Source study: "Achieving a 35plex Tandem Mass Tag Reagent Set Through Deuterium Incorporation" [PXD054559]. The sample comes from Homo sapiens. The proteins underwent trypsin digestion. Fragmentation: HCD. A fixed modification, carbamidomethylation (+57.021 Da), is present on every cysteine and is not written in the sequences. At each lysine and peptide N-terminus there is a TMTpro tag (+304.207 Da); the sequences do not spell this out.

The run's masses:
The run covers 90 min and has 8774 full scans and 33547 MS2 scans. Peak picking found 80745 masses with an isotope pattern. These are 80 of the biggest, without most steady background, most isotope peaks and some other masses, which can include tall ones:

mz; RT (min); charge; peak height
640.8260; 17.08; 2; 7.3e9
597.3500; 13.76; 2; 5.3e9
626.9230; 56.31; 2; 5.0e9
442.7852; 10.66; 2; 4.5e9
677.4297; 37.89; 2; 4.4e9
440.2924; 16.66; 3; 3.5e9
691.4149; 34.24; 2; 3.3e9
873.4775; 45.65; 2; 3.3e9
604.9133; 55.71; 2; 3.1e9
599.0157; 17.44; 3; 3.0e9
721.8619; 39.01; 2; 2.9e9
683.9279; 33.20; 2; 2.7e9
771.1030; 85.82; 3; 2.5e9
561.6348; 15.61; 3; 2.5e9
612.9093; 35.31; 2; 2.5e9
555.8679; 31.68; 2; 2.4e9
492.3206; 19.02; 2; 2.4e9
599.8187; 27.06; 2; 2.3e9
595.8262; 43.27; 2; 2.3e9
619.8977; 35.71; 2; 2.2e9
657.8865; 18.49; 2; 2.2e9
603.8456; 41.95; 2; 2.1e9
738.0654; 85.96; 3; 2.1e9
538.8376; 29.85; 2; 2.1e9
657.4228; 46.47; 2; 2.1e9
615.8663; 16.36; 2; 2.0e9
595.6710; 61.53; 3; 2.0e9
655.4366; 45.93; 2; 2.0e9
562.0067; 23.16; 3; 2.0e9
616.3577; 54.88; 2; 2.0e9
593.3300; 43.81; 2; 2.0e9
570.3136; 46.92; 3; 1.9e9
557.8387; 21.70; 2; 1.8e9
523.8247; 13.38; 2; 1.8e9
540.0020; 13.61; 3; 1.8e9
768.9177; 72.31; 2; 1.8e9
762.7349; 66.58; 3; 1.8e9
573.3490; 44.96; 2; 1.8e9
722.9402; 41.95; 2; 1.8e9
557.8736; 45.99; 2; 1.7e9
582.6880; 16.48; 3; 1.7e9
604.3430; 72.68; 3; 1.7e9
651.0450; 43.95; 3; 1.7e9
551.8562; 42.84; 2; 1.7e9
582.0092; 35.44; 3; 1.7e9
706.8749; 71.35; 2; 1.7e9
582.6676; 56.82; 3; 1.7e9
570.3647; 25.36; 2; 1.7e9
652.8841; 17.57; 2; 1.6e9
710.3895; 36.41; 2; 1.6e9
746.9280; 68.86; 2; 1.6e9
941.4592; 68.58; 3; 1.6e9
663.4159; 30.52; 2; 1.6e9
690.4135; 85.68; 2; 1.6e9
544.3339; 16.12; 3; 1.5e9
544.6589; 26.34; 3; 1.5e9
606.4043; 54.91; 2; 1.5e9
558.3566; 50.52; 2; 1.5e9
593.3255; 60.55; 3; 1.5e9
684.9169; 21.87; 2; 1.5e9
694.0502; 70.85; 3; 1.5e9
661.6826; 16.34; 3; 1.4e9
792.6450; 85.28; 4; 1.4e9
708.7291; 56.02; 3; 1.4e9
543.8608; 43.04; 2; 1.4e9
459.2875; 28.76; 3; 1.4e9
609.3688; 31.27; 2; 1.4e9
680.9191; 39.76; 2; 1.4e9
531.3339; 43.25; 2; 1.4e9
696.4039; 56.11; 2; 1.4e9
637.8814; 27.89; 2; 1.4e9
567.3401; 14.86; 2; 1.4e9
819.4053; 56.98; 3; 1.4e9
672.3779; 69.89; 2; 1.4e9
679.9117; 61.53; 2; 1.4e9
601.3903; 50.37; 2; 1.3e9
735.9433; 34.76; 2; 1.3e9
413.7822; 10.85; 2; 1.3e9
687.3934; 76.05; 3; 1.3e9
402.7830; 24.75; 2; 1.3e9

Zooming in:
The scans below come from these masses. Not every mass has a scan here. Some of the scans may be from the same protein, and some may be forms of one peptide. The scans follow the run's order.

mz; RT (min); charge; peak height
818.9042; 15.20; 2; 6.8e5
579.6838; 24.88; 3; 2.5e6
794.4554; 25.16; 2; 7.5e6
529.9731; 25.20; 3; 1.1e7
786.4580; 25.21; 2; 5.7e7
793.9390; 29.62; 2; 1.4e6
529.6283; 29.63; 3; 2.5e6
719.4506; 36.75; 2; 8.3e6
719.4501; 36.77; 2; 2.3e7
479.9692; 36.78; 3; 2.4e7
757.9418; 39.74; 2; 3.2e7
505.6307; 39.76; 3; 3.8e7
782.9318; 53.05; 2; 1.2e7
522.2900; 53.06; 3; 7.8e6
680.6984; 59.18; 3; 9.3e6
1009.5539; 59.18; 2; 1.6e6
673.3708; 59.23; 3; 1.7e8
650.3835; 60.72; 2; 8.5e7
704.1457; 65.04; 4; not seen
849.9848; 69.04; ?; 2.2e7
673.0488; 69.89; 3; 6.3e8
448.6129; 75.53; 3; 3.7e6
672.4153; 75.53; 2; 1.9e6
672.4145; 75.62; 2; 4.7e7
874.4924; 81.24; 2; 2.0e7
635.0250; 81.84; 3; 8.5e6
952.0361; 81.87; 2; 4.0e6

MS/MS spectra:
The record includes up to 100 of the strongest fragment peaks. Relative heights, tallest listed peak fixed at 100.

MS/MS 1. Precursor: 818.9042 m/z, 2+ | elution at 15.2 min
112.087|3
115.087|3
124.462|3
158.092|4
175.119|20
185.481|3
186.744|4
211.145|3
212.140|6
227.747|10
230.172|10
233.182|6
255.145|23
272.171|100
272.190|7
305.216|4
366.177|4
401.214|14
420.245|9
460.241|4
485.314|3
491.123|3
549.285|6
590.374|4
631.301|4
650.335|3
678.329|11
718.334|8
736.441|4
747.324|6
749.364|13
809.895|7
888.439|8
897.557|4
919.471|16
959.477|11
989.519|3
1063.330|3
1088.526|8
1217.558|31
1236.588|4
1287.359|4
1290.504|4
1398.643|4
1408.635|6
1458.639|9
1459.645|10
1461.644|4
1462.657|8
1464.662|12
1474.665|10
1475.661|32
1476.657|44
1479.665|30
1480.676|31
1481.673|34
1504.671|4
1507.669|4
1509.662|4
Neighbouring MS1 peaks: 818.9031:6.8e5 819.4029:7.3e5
Peptide: DEEAAVSTEEPR (prob. 99%)
Peak labels: y2 at 272.171, y11 at 1217.558, y2-NH3 at 255.145, y1 at 175.119, b6 at 919.471, y3 at 401.214, b4 at 749.364, b3 at 678.329, y9 at 959.477, b1 at 420.245, y10 at 1088.526, y6 at 718.334, y8 at 888.439, precursor-H2O 2+ at 809.895, b2 at 549.285, whole tag at 305.216, y1-NH3 at 158.092, y5 at 631.301, b9 at 1236.588, a3 at 650.335, Imm-R-NH3 at 112.087

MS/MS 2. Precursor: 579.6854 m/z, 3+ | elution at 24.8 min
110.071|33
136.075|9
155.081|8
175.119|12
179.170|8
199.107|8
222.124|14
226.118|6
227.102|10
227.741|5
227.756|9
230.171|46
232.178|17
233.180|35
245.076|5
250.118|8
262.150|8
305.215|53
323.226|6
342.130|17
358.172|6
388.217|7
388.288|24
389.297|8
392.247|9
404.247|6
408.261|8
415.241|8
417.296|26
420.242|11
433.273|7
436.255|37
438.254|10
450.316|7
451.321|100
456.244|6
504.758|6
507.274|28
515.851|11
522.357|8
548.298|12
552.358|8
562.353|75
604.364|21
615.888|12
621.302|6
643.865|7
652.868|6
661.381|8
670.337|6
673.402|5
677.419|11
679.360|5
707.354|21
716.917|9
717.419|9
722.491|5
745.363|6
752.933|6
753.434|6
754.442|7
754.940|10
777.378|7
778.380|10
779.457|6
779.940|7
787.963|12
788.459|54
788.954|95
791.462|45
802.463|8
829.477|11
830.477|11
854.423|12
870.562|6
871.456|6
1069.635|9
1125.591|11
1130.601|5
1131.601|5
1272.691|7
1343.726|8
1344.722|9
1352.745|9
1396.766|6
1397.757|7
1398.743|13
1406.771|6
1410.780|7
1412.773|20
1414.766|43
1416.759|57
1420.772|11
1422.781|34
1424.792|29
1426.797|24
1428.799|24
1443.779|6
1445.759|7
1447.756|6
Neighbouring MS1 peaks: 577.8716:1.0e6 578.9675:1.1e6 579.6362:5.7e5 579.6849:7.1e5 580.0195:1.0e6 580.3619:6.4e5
Peptide: SDAEFKK (prob. 90%)
Peak labels: y1 at 451.321, whole tag at 305.215, b2 at 507.274, b4 at 707.354, y5 2+ at 615.888, b5 at 854.423, y3 2+ at 515.851, b1 at 392.247, b6 2+ at 643.865, y6 2+ at 673.402, a4 at 679.360

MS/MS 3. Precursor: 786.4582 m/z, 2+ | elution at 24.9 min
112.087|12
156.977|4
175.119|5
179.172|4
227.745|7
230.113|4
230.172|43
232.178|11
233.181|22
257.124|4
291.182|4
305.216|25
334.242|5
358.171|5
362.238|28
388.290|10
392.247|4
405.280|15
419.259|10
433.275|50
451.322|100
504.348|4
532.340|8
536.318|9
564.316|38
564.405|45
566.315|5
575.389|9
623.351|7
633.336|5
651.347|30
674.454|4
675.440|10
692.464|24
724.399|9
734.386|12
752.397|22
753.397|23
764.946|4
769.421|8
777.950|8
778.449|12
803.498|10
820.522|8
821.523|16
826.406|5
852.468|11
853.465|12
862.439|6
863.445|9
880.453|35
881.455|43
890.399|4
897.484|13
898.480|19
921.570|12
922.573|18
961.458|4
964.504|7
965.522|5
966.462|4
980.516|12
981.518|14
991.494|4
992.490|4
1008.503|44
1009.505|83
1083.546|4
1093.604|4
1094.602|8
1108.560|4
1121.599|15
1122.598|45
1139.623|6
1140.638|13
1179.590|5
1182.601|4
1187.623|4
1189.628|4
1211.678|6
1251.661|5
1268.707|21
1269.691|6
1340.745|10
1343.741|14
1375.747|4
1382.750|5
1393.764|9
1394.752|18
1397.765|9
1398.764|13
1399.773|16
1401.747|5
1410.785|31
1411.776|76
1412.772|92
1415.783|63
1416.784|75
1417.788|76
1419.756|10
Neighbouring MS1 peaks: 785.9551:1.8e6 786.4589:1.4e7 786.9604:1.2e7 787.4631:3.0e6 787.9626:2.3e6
Peptide: GAMSTQQIK (prob. 99%)
Peak labels: y1 at 451.322, b2 at 433.275, y2 at 564.405, b7 at 1008.503, b3 at 564.316, b6 at 880.453, b4 at 651.347, b1 at 362.238, whole tag at 305.216, y3 at 692.464, b5 at 752.397, b8 at 1121.599, a2 at 405.280, a7 isotope at 981.518, y5 at 921.570, b5-H2O at 734.386, a7 at 980.516, precursor-NH3 2+ isotope at 778.449, y4-NH3 at 803.498, y3-NH3 at 675.440, a5 at 724.399, a3 at 536.318, y4 at 820.522, precursor-NH3 2+ at 777.950, a4 at 623.351, b6-H2O at 862.439, b4-H2O at 633.336, a1 at 334.242, int TQQ at 358.171, y3-H2O at 674.454, b7-NH3 isotope at 992.490, a8 at 1093.604, b7-NH3 at 991.494

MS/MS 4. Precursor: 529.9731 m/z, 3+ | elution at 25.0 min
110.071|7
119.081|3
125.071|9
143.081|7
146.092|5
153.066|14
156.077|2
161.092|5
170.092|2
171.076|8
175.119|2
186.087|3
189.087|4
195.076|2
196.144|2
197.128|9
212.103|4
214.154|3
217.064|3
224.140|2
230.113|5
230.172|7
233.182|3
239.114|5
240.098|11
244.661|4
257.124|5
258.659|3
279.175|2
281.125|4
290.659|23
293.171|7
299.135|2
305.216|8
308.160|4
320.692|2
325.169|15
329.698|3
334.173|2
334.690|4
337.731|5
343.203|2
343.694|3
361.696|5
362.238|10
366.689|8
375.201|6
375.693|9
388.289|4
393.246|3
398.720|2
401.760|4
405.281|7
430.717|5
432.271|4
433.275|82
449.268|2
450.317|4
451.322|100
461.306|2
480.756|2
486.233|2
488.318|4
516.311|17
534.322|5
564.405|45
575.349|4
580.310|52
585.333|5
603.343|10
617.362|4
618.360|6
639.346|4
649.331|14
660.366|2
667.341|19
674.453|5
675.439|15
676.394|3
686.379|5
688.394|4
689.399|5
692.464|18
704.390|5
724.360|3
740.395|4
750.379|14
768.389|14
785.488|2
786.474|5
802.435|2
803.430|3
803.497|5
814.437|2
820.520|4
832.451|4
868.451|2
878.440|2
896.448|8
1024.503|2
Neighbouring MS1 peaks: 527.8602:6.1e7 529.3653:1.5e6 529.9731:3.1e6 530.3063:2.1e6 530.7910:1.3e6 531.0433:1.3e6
Against scan 3, this peptide measures about 16.00 Da heavier. Shared peaks include scan 3's b1, b2, y1, y2, y3 and y4. Moved by the same mass: scan 3's b3 to 580.310, b4 to 667.341, b5 to 768.389, b6 to 896.448, b7 to 1024.503.
Peptide: GAM[+15.9949]STQQIK (prob. 99%)
Peak labels: y1 at 451.322, b2 at 433.275, b3 at 580.310, y2 at 564.405, b4 at 667.341, y3 at 692.464, b3-CH4SO at 516.311, y3-NH3 at 675.439, b4-H2O at 649.331, b5-H2O at 750.379, b5 at 768.389, b1 at 362.238, b4-CH4SO at 603.343, int ST-H2O at 171.076, whole tag at 305.216, b6 at 896.448, a2 at 405.281, y4-NH3 at 803.497, int TQ at 230.113, int ST-CO at 161.092, y3-H2O at 674.453, b5-CH4SO at 704.390, int QQ at 257.124, int TQ-H2O at 212.103, a5 at 740.395, b6-CH4SO at 832.451, int ST at 189.087, y4 at 820.520, a4 at 639.346, b7 at 1024.503, a6 at 868.451, b6-H2O at 878.440

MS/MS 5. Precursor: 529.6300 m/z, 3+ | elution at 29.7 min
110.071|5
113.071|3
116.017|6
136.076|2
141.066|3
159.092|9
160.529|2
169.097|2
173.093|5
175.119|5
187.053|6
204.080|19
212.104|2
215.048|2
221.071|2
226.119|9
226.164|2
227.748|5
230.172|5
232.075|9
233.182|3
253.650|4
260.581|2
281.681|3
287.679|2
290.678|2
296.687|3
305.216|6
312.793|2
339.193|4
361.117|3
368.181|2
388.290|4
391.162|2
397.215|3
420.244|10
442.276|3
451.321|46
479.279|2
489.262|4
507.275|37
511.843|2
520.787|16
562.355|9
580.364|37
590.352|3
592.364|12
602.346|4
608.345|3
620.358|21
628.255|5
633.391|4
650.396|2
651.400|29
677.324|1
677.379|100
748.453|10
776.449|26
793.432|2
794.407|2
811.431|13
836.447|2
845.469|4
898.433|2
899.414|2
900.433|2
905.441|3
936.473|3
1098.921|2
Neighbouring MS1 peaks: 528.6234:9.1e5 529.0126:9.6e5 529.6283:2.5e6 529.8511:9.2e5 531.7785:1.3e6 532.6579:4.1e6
Peptide: DSIGVCAEK (prob. 99%)
Peak labels: b4 at 677.379, y1 at 451.321, y2 at 580.364, b2 at 507.275, y3 at 651.400, b5 at 776.449, b3 at 620.358, int CA-CO at 204.080, y4 at 811.431, a3 at 592.364, b1 at 420.244, a5 at 748.453, int CA at 232.075, y2-H2O at 562.355, whole tag at 305.216, b2-H2O at 489.262, b3-H2O at 602.346, y3-H2O at 633.391, y2-H2O 2+ at 281.681, y4-H2O 2+ at 397.215, int CAE at 361.117, b6 at 936.473, a2 at 479.279, y4-NH3 at 794.407, y1 2+ at 226.164

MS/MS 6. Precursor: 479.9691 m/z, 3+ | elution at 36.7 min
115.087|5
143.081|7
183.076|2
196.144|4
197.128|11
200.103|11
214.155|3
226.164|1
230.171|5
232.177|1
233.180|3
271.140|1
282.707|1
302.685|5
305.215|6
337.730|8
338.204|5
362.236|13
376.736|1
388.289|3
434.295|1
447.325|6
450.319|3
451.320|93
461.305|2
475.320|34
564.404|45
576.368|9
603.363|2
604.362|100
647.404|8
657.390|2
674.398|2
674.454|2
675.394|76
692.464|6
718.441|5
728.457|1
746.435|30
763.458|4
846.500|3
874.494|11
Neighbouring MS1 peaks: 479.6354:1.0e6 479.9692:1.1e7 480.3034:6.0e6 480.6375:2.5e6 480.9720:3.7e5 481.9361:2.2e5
Peptide: GLEAAQIK (prob. 99%)
Peak labels: b3 at 604.362, y1 at 451.320, b4 at 675.394, y2 at 564.404, b2 at 475.320, b5 at 746.435, b1 at 362.236, b6 at 874.494, int AQ at 200.103, a3 at 576.368, a4 at 647.404, int AA at 143.081, a2 at 447.325, y3 at 692.464, whole tag at 305.215, int AA-CO at 115.087, a5 at 718.441, a6 at 846.500, b4-H2O at 657.390, y3-H2O at 674.454, y2 2+ at 282.707, y1-NH3 at 434.295, int AAQ at 271.140, y1 2+ at 226.164

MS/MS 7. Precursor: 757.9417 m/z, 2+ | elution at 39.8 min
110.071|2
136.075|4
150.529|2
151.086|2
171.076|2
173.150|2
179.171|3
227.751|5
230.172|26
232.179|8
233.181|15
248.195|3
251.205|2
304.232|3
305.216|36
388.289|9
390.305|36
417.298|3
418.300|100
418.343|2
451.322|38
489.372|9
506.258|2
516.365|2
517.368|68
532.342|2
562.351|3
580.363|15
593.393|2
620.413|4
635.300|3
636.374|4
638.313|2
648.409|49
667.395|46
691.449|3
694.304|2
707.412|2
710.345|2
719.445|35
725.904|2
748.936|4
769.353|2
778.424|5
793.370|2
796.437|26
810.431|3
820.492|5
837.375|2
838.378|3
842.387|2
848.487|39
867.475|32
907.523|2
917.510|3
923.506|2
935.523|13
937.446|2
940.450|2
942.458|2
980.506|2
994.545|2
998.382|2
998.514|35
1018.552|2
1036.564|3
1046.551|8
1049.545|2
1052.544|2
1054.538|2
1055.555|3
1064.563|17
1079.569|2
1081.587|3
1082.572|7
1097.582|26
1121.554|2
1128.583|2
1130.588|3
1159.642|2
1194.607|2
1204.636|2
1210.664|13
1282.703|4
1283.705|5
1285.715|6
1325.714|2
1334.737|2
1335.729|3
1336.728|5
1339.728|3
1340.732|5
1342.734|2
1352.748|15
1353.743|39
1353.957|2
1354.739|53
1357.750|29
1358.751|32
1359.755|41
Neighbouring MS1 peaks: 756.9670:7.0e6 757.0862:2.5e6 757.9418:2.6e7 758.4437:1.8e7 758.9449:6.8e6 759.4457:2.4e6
Peptide: LVMAESEK (prob. 99%)
Peak labels: b1 at 418.300, b2 at 517.368, b3 at 648.409, y3 at 667.395, b5 at 848.487, y1 at 451.322, a1 at 390.305, whole tag at 305.216, b4 at 719.445, y6 at 998.514, y5 at 867.475, y7 at 1097.582, y4 at 796.437, b7 at 1064.563, y2 at 580.363, b6 at 935.523, a2 at 489.372, b7-H2O at 1046.551, y4-H2O at 778.424, a5 at 820.492, a3 at 620.413, precursor-H2O 2+ at 748.936, a4 at 691.449, b6-H2O at 917.510, a7 at 1036.564, y2-H2O at 562.351, a6 at 907.523, y6-H2O at 980.506, y7-H2O at 1079.569

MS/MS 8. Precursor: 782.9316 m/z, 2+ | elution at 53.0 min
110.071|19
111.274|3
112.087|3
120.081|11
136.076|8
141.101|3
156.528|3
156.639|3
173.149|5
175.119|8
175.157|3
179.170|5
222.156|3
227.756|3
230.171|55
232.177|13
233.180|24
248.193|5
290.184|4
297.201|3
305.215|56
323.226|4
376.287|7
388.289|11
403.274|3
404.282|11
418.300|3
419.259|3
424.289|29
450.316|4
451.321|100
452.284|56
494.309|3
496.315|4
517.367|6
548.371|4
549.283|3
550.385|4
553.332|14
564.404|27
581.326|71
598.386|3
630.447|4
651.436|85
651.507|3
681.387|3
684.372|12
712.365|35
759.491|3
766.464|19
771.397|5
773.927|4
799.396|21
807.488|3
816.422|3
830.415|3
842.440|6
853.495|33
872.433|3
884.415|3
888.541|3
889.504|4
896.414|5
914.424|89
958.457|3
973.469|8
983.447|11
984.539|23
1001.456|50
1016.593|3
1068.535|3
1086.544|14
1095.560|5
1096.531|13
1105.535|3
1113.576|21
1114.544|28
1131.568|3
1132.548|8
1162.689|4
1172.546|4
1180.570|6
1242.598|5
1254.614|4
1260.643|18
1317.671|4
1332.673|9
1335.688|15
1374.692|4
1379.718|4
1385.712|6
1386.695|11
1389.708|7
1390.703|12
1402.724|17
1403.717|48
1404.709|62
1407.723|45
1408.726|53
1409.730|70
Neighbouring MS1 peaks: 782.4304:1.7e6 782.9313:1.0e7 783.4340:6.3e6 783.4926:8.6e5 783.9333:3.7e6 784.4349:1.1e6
Peptide: FEMSDSLK (prob. 99%)
Peak labels: y1 at 451.321, b5 at 914.424, y3 at 651.436, b2 at 581.326, whole tag at 305.215, b1 at 452.284, b6 at 1001.456, b3 at 712.365, y5 at 853.495, a1 at 424.289, b7 at 1114.544, y2 at 564.404, y6 at 984.539, b4 at 799.396, y7 at 1113.576, y4 at 766.464, a7 at 1086.544, a2 at 553.332, b7-H2O at 1096.531, a3 at 684.372, Imm-F at 120.081, b6-H2O at 983.447, a6 at 973.469, y7-H2O at 1095.560, b5-H2O at 896.414, precursor-H2O 2+ at 773.927

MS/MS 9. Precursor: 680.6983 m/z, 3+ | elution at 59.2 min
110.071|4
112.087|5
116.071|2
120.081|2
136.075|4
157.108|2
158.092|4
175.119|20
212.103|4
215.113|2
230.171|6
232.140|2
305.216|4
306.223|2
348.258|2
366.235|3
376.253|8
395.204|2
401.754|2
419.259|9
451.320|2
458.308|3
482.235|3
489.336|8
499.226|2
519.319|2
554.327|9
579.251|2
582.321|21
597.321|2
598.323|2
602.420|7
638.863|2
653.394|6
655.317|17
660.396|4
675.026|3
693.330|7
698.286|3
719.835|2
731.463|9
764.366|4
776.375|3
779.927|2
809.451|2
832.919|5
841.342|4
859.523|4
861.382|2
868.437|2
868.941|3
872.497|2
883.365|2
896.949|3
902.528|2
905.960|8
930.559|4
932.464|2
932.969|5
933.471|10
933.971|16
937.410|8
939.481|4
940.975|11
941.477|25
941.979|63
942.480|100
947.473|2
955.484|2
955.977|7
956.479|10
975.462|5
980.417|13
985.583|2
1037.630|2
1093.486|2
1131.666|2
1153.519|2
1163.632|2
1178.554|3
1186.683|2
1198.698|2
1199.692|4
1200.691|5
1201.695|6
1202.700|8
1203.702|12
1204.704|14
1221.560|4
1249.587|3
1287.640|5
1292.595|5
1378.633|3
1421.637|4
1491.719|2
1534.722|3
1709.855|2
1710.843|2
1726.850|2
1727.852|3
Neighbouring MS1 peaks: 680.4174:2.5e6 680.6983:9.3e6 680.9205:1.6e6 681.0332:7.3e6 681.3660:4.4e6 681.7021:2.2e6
Peptide: no confident match

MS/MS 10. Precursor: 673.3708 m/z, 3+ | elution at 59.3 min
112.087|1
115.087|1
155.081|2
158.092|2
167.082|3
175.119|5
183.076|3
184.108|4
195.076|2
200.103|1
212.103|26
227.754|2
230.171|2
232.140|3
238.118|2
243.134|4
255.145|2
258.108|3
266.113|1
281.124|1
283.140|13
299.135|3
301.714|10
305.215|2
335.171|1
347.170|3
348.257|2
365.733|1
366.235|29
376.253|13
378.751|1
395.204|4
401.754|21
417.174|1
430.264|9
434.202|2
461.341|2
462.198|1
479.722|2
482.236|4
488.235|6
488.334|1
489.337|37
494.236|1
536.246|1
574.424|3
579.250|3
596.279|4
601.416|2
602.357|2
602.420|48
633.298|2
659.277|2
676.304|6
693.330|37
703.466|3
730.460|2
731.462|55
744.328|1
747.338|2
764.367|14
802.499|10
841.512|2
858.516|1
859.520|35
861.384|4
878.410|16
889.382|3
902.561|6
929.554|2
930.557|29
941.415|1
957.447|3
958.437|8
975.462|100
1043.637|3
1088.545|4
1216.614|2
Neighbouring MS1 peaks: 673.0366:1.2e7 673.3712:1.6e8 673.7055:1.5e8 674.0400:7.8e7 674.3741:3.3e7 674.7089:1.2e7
Peptide: ALLEAGALPNAPNSYGR (prob. 99%)
Peak labels: y9 at 975.462, b4 at 731.462, b3 at 602.420, b2 at 489.337, y6 at 693.330, b6 at 859.520, b7 at 930.557, int PN at 212.103, y8 at 878.410, y7 at 764.367, b1 at 376.253, int PNA at 283.140, b5 at 802.499, y9-NH3 at 958.437, y9 2+ at 488.235, a7 at 902.561, y6-NH3 at 676.304, y1 at 175.119, y10 at 1088.545, y4 at 482.236, y8-NH3 at 861.384, int PN-CO at 184.108, int LE at 243.134, y5 at 596.279, y3 at 395.204, y2 at 232.140, int PNS at 299.135, int EAG at 258.108, b8 at 1043.637, y6 2+ at 347.170, y5-NH3 at 579.250, a3 at 574.424, y9-H2O at 957.447, a4 at 703.466, y7-NH3 at 747.338, y1-NH3 at 158.092, y12 at 1216.614, a2 at 461.341, y9-NH3 2+ at 479.722, whole tag at 305.215, b6-H2O at 841.512, a1 at 348.257, int PNS-H2O at 281.124, int AGA at 200.103, int PNAPN at 494.236, int PNSY at 462.198, Imm-R-NH3 at 112.087

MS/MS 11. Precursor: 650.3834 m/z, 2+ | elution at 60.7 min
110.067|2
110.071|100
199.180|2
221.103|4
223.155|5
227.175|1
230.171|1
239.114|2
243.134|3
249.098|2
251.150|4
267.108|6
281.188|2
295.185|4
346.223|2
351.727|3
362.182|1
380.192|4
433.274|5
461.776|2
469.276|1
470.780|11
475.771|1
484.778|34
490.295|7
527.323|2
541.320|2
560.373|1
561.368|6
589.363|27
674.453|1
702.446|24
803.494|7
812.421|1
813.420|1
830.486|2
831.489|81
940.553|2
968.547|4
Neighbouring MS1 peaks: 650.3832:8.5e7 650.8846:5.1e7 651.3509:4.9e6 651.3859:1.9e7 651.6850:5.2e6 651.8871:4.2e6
Peptide: QGVLEHILS (prob. 99%)
Peak labels: Imm-H at 110.071, b5 at 831.489, b6 2+ at 484.778, b3 at 589.363, b4 at 702.446, b2 at 490.295, a5 at 803.494, int EH at 267.108, a3 at 561.368, int HI-CO at 223.155, b1 at 433.274, int HI at 251.150, int LEH at 380.192, b6 at 968.547, int LE at 243.134, int EH-H2O at 249.098, int IL-CO at 199.180, b7 2+ at 541.320, a6 at 940.553, int EH-CO at 239.114, b6-H2O 2+ at 475.771, a4 at 674.453, y4 at 469.276, int IL at 227.175, int LEH-H2O at 362.182

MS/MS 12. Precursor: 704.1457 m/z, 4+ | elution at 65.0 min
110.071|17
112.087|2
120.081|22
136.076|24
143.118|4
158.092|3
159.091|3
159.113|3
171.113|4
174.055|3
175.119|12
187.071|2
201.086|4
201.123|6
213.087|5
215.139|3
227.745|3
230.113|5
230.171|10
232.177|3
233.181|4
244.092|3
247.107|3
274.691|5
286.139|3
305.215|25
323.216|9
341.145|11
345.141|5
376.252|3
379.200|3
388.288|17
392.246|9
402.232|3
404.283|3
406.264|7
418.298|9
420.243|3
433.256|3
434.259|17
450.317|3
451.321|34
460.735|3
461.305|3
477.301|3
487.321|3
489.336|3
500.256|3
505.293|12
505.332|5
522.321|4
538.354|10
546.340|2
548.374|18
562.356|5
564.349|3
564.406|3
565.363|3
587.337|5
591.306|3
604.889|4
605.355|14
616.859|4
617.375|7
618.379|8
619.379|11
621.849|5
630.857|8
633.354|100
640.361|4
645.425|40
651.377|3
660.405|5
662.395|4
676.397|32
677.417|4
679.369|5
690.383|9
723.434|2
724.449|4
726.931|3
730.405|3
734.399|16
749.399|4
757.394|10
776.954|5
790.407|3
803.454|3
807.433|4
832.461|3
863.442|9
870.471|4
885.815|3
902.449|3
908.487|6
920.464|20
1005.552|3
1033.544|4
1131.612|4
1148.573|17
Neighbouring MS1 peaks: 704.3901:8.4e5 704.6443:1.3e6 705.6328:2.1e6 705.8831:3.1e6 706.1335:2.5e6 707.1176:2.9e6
Peptide: SLGGDEGLDITQDMKPPK (prob. 99%)
Peak labels: y3 at 645.425, y1 at 451.321, whole tag at 305.215, b7 at 920.464, y2 at 548.374, b9 at 1148.573, b5 at 734.399, b4 at 619.379, y3 2+ at 323.216, b6 at 863.442, b1 at 392.246, y2 2+ at 274.691, int TQD at 345.141, y8 2+ at 776.954, b2 at 505.332, b3 at 562.356, y5 2+ at 604.889, y6 2+ at 662.395, b8 at 1033.544, int QDMK at 807.433, int GLD at 286.139, b7-H2O at 902.449, b2-H2O at 487.321, a8 at 1005.552

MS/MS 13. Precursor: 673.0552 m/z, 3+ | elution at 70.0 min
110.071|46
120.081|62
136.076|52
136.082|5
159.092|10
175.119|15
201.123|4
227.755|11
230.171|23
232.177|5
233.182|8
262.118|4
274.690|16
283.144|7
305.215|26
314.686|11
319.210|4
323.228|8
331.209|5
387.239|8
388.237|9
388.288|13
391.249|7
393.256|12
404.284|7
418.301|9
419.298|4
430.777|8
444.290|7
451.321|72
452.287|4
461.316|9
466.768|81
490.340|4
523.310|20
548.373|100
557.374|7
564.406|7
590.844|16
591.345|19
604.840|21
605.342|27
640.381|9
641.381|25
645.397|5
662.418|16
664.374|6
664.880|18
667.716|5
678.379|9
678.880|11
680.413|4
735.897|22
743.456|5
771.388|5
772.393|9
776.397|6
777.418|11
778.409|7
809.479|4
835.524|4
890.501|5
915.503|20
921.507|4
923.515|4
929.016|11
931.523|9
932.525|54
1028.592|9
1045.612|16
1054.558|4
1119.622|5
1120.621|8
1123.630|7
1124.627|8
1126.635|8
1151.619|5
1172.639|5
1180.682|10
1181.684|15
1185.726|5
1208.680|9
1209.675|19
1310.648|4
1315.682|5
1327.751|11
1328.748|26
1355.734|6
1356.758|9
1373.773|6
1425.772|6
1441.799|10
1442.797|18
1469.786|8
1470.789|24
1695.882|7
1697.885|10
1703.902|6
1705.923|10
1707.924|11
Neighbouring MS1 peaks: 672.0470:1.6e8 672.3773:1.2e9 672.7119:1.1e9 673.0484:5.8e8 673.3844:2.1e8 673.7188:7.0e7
Peptide: RLWGDIYFNPK (prob. 99%)
Peak labels: y2 at 548.373, b5 2+ at 466.768, y1 at 451.321, Imm-F at 120.081, b5 at 932.525, Imm-Y at 136.076, b7 2+ isotope at 605.342, whole tag at 305.215, b7 2+ at 604.840, b6 2+ at 523.310, b5-NH3 at 915.503, y2 2+ at 274.690, y3 at 662.418, b6 at 1045.612, a8 at 1327.751, b8 2+ isotope at 678.880, Imm-W at 159.092, a9 at 1441.799, a7 at 1180.682, b6-NH3 at 1028.592, b7 at 1208.680, b1 at 461.316, b8 2+ at 678.379, b9 at 1469.786, b2-NH3 at 557.374, b8 at 1355.734, b3-NH3 at 743.456, int FN at 262.118, y4 at 809.479

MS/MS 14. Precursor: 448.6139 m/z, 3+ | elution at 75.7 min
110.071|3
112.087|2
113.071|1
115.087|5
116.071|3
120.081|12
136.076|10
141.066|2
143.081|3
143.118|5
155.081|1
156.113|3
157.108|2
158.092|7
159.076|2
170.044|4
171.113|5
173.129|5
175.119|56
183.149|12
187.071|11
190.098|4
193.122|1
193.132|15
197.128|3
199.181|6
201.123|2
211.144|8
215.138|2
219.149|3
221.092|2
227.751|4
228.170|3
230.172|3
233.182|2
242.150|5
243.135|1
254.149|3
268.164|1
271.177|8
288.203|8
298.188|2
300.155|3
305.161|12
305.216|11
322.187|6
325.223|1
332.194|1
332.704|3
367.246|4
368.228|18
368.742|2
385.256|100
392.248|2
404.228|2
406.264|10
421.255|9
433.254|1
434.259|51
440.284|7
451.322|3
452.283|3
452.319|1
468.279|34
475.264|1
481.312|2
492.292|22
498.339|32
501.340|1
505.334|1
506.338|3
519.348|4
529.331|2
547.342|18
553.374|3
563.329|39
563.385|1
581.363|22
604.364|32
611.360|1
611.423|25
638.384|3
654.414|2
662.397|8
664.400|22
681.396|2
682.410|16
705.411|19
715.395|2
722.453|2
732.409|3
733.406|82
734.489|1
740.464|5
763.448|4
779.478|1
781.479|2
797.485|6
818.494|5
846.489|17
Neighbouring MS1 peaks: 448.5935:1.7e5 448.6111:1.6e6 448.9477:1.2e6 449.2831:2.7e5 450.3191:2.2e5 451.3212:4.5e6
Peptide: ELGELIPLR (prob. 99%)
Peak labels: y3 at 385.256, b4 at 733.406, y1 at 175.119, b1 at 434.259, y4 at 498.339, b3 at 604.364, y5 at 611.423, a4 at 705.411, b2 at 547.342, y3-NH3 at 368.228, b5 at 846.489, y3 2+ at 193.132, int IP-CO at 183.149, whole tag at 305.216, int GE at 187.071, a1 at 406.264, int IP at 211.144, y2 at 288.203, y2-NH3 at 271.177, y1-NH3 at 158.092, y7 at 797.485, y6 at 740.464, a5 at 818.494, int LG-CO at 143.118, int LG at 171.113, a2 at 519.348, y3-H2O at 367.246, int LGE at 300.155, int GE-CO at 159.076, Imm-R-NH3 at 112.087, y4-NH3 at 481.312, int EL-CO at 215.138, b4-H2O at 715.395, y1-H2O at 157.108, b2-H2O at 529.331, y6-H2O at 722.453, y7-H2O at 779.478, int EL at 243.135

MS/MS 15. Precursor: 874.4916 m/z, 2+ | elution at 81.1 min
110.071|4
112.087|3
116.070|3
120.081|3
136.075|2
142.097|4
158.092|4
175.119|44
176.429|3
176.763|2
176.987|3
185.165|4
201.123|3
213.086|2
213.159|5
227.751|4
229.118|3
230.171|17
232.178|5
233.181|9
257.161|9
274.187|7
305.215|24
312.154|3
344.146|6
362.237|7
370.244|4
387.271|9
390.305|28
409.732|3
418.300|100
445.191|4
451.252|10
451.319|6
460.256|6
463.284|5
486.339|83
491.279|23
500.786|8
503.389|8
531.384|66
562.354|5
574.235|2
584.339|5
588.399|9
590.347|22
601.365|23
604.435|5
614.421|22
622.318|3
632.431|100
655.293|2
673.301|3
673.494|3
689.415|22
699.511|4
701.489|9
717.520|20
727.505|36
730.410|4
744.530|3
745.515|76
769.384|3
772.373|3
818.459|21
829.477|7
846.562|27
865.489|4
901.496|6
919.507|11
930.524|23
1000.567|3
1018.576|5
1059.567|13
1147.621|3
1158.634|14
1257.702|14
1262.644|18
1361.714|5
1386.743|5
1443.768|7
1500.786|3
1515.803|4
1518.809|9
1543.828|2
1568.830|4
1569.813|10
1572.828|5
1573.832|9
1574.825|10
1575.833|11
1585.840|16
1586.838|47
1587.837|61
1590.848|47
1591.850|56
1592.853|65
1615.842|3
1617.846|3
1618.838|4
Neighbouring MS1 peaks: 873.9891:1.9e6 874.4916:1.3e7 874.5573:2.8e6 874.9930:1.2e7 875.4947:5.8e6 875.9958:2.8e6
Peptide: GEVVETVEDVIVR (prob. 99%)
Peak labels: y4 at 486.339, y1 at 175.119, whole tag at 305.215, b2 at 491.279, y8 at 930.524, y5 at 601.365, b3 at 590.347, b4 at 689.415, b5 at 818.459, b9 at 1262.644, y11 at 1257.702, y10 at 1158.634, y9 at 1059.567, b6 at 919.507, y2-NH3 at 257.161, y3 at 387.271, b1 at 362.237, y2 at 274.187, y7 at 829.477, b6-H2O at 901.496, int VED at 344.146, a2 at 463.284, b10 at 1361.714, b7 at 1018.576, y12 at 1386.743, y5-NH3 at 584.339, a3 at 562.354, y1-NH3 at 158.092, y6 at 730.410, int TVED at 445.191, precursor-H2O 2+ at 865.489, y3-NH3 at 370.244, b7-H2O at 1000.567, Imm-R-NH3 at 112.087, b8 at 1147.621

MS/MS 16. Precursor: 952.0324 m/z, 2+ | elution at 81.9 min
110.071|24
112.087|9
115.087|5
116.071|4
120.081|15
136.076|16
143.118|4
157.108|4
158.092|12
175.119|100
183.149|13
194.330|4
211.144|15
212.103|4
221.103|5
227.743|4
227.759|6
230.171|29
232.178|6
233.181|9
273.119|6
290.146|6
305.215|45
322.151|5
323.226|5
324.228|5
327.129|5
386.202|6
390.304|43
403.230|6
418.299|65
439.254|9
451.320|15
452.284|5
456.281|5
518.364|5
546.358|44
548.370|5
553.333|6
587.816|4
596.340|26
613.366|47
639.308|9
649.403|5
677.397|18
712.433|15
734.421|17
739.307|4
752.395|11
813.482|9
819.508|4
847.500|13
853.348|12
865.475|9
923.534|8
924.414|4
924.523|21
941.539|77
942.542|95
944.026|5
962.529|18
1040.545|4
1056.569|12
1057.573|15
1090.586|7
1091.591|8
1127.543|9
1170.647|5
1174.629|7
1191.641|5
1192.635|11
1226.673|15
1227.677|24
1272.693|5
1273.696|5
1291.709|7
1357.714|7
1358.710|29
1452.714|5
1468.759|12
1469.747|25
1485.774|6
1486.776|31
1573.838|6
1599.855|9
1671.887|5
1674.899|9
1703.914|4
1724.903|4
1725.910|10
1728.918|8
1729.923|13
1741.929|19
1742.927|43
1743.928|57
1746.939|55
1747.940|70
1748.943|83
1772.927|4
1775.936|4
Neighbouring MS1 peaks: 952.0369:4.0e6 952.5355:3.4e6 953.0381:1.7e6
Peptide: IQMGIDQTVPLLDR (prob. 99%)
Peak labels: y1 at 175.119, y8 at 941.539, b1 at 418.299, y5 at 613.366, whole tag at 305.215, b2 at 546.358, a1 at 390.304, y5-NH3 at 596.340, b6 at 962.529, b3 at 677.397, b4 at 734.421, y11 at 1226.673, y9 isotope at 1057.573, y6 at 712.433, b5 at 847.500, y9 at 1056.569, y1-NH3 at 158.092, int PLLD at 439.254, Imm-R-NH3 at 112.087, y7 at 813.482, y8-H2O at 923.534, b7 isotope at 1091.591, y12 at 1357.714, b7 at 1090.586, y2-NH3 at 273.119, y3 at 403.230, y3-NH3 at 386.202, y2 at 290.146, y13 at 1485.774, b8 at 1191.641, a2 at 518.364, int PLL at 324.228, a3 at 649.403, b9-H2O at 1272.693, b9-H2O isotope at 1273.696, a5 at 819.508, y1-H2O at 157.108

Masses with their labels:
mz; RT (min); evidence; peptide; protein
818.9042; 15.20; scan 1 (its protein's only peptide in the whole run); DEEAAVSTEEPR; PTAR1 (rests on one peptide)
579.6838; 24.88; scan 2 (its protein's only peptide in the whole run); SDAEFKK; LRIF1 (rests on one peptide)
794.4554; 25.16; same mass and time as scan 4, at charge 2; GAM[+15.9949]STQQIK; AARS1
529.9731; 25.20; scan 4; GAM[+15.9949]STQQIK; AARS1
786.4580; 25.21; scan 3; GAMSTQQIK; AARS1
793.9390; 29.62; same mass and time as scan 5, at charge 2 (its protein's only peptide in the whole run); DSIGVCAEK; CRLF3 (rests on one peptide)
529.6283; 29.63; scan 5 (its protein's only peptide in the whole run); DSIGVCAEK; CRLF3 (rests on one peptide)
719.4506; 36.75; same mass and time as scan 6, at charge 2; GLEAAQIK; NUMA1
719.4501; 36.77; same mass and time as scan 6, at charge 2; GLEAAQIK; NUMA1
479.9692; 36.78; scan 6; GLEAAQIK; NUMA1
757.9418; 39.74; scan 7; LVMAESEK; NUMA1
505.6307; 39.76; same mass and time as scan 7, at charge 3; LVMAESEK; NUMA1
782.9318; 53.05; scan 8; FEMSDSLK; BRD8
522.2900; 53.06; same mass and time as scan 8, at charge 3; FEMSDSLK; BRD8
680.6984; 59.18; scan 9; unknown; -
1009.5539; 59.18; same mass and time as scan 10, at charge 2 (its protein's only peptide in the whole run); ALLEAGALPNAPNSYGR; CDKN2A (rests on one peptide)
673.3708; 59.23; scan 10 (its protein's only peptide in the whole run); ALLEAGALPNAPNSYGR; CDKN2A (rests on one peptide)
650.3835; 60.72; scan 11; QGVLEHILS; GINS1
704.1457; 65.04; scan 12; SLGGDEGLDITQDMKPPK; GINS1
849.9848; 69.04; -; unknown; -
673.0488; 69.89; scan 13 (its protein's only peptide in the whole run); RLWGDIYFNPK; EFTUD2 (rests on one peptide)
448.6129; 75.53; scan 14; ELGELIPLR; NUMA1
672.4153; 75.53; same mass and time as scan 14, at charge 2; ELGELIPLR; NUMA1
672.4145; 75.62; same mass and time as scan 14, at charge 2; ELGELIPLR; NUMA1
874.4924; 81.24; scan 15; GEVVETVEDVIVR; BRD8
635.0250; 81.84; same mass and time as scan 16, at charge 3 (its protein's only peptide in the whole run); IQMGIDQTVPLLDR; BORCS5 (rests on one peptide)
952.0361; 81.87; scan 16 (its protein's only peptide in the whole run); IQMGIDQTVPLLDR; BORCS5 (rests on one peptide)

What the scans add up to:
- Scans 6, 7 and 14: 3 peptides of Nuclear mitotic apparatus protein 1 (NUMA1, Q14980). These scans cover residues 1071-1078, 1254-1261 and 1405-1413 of its 2115 residues.
- Scans 8 and 15: 2 peptides of Bromodomain-containing protein 8 (BRD8, Q9H0E9). These scans cover residues 86-98 and 605-612 of its 1235 residues.
- Scans 11 and 12: 2 peptides of DNA replication complex GINS protein PSF1 (GINS1, Q14691). These scans cover residues 127-144 and 188-196 of its 196 residues.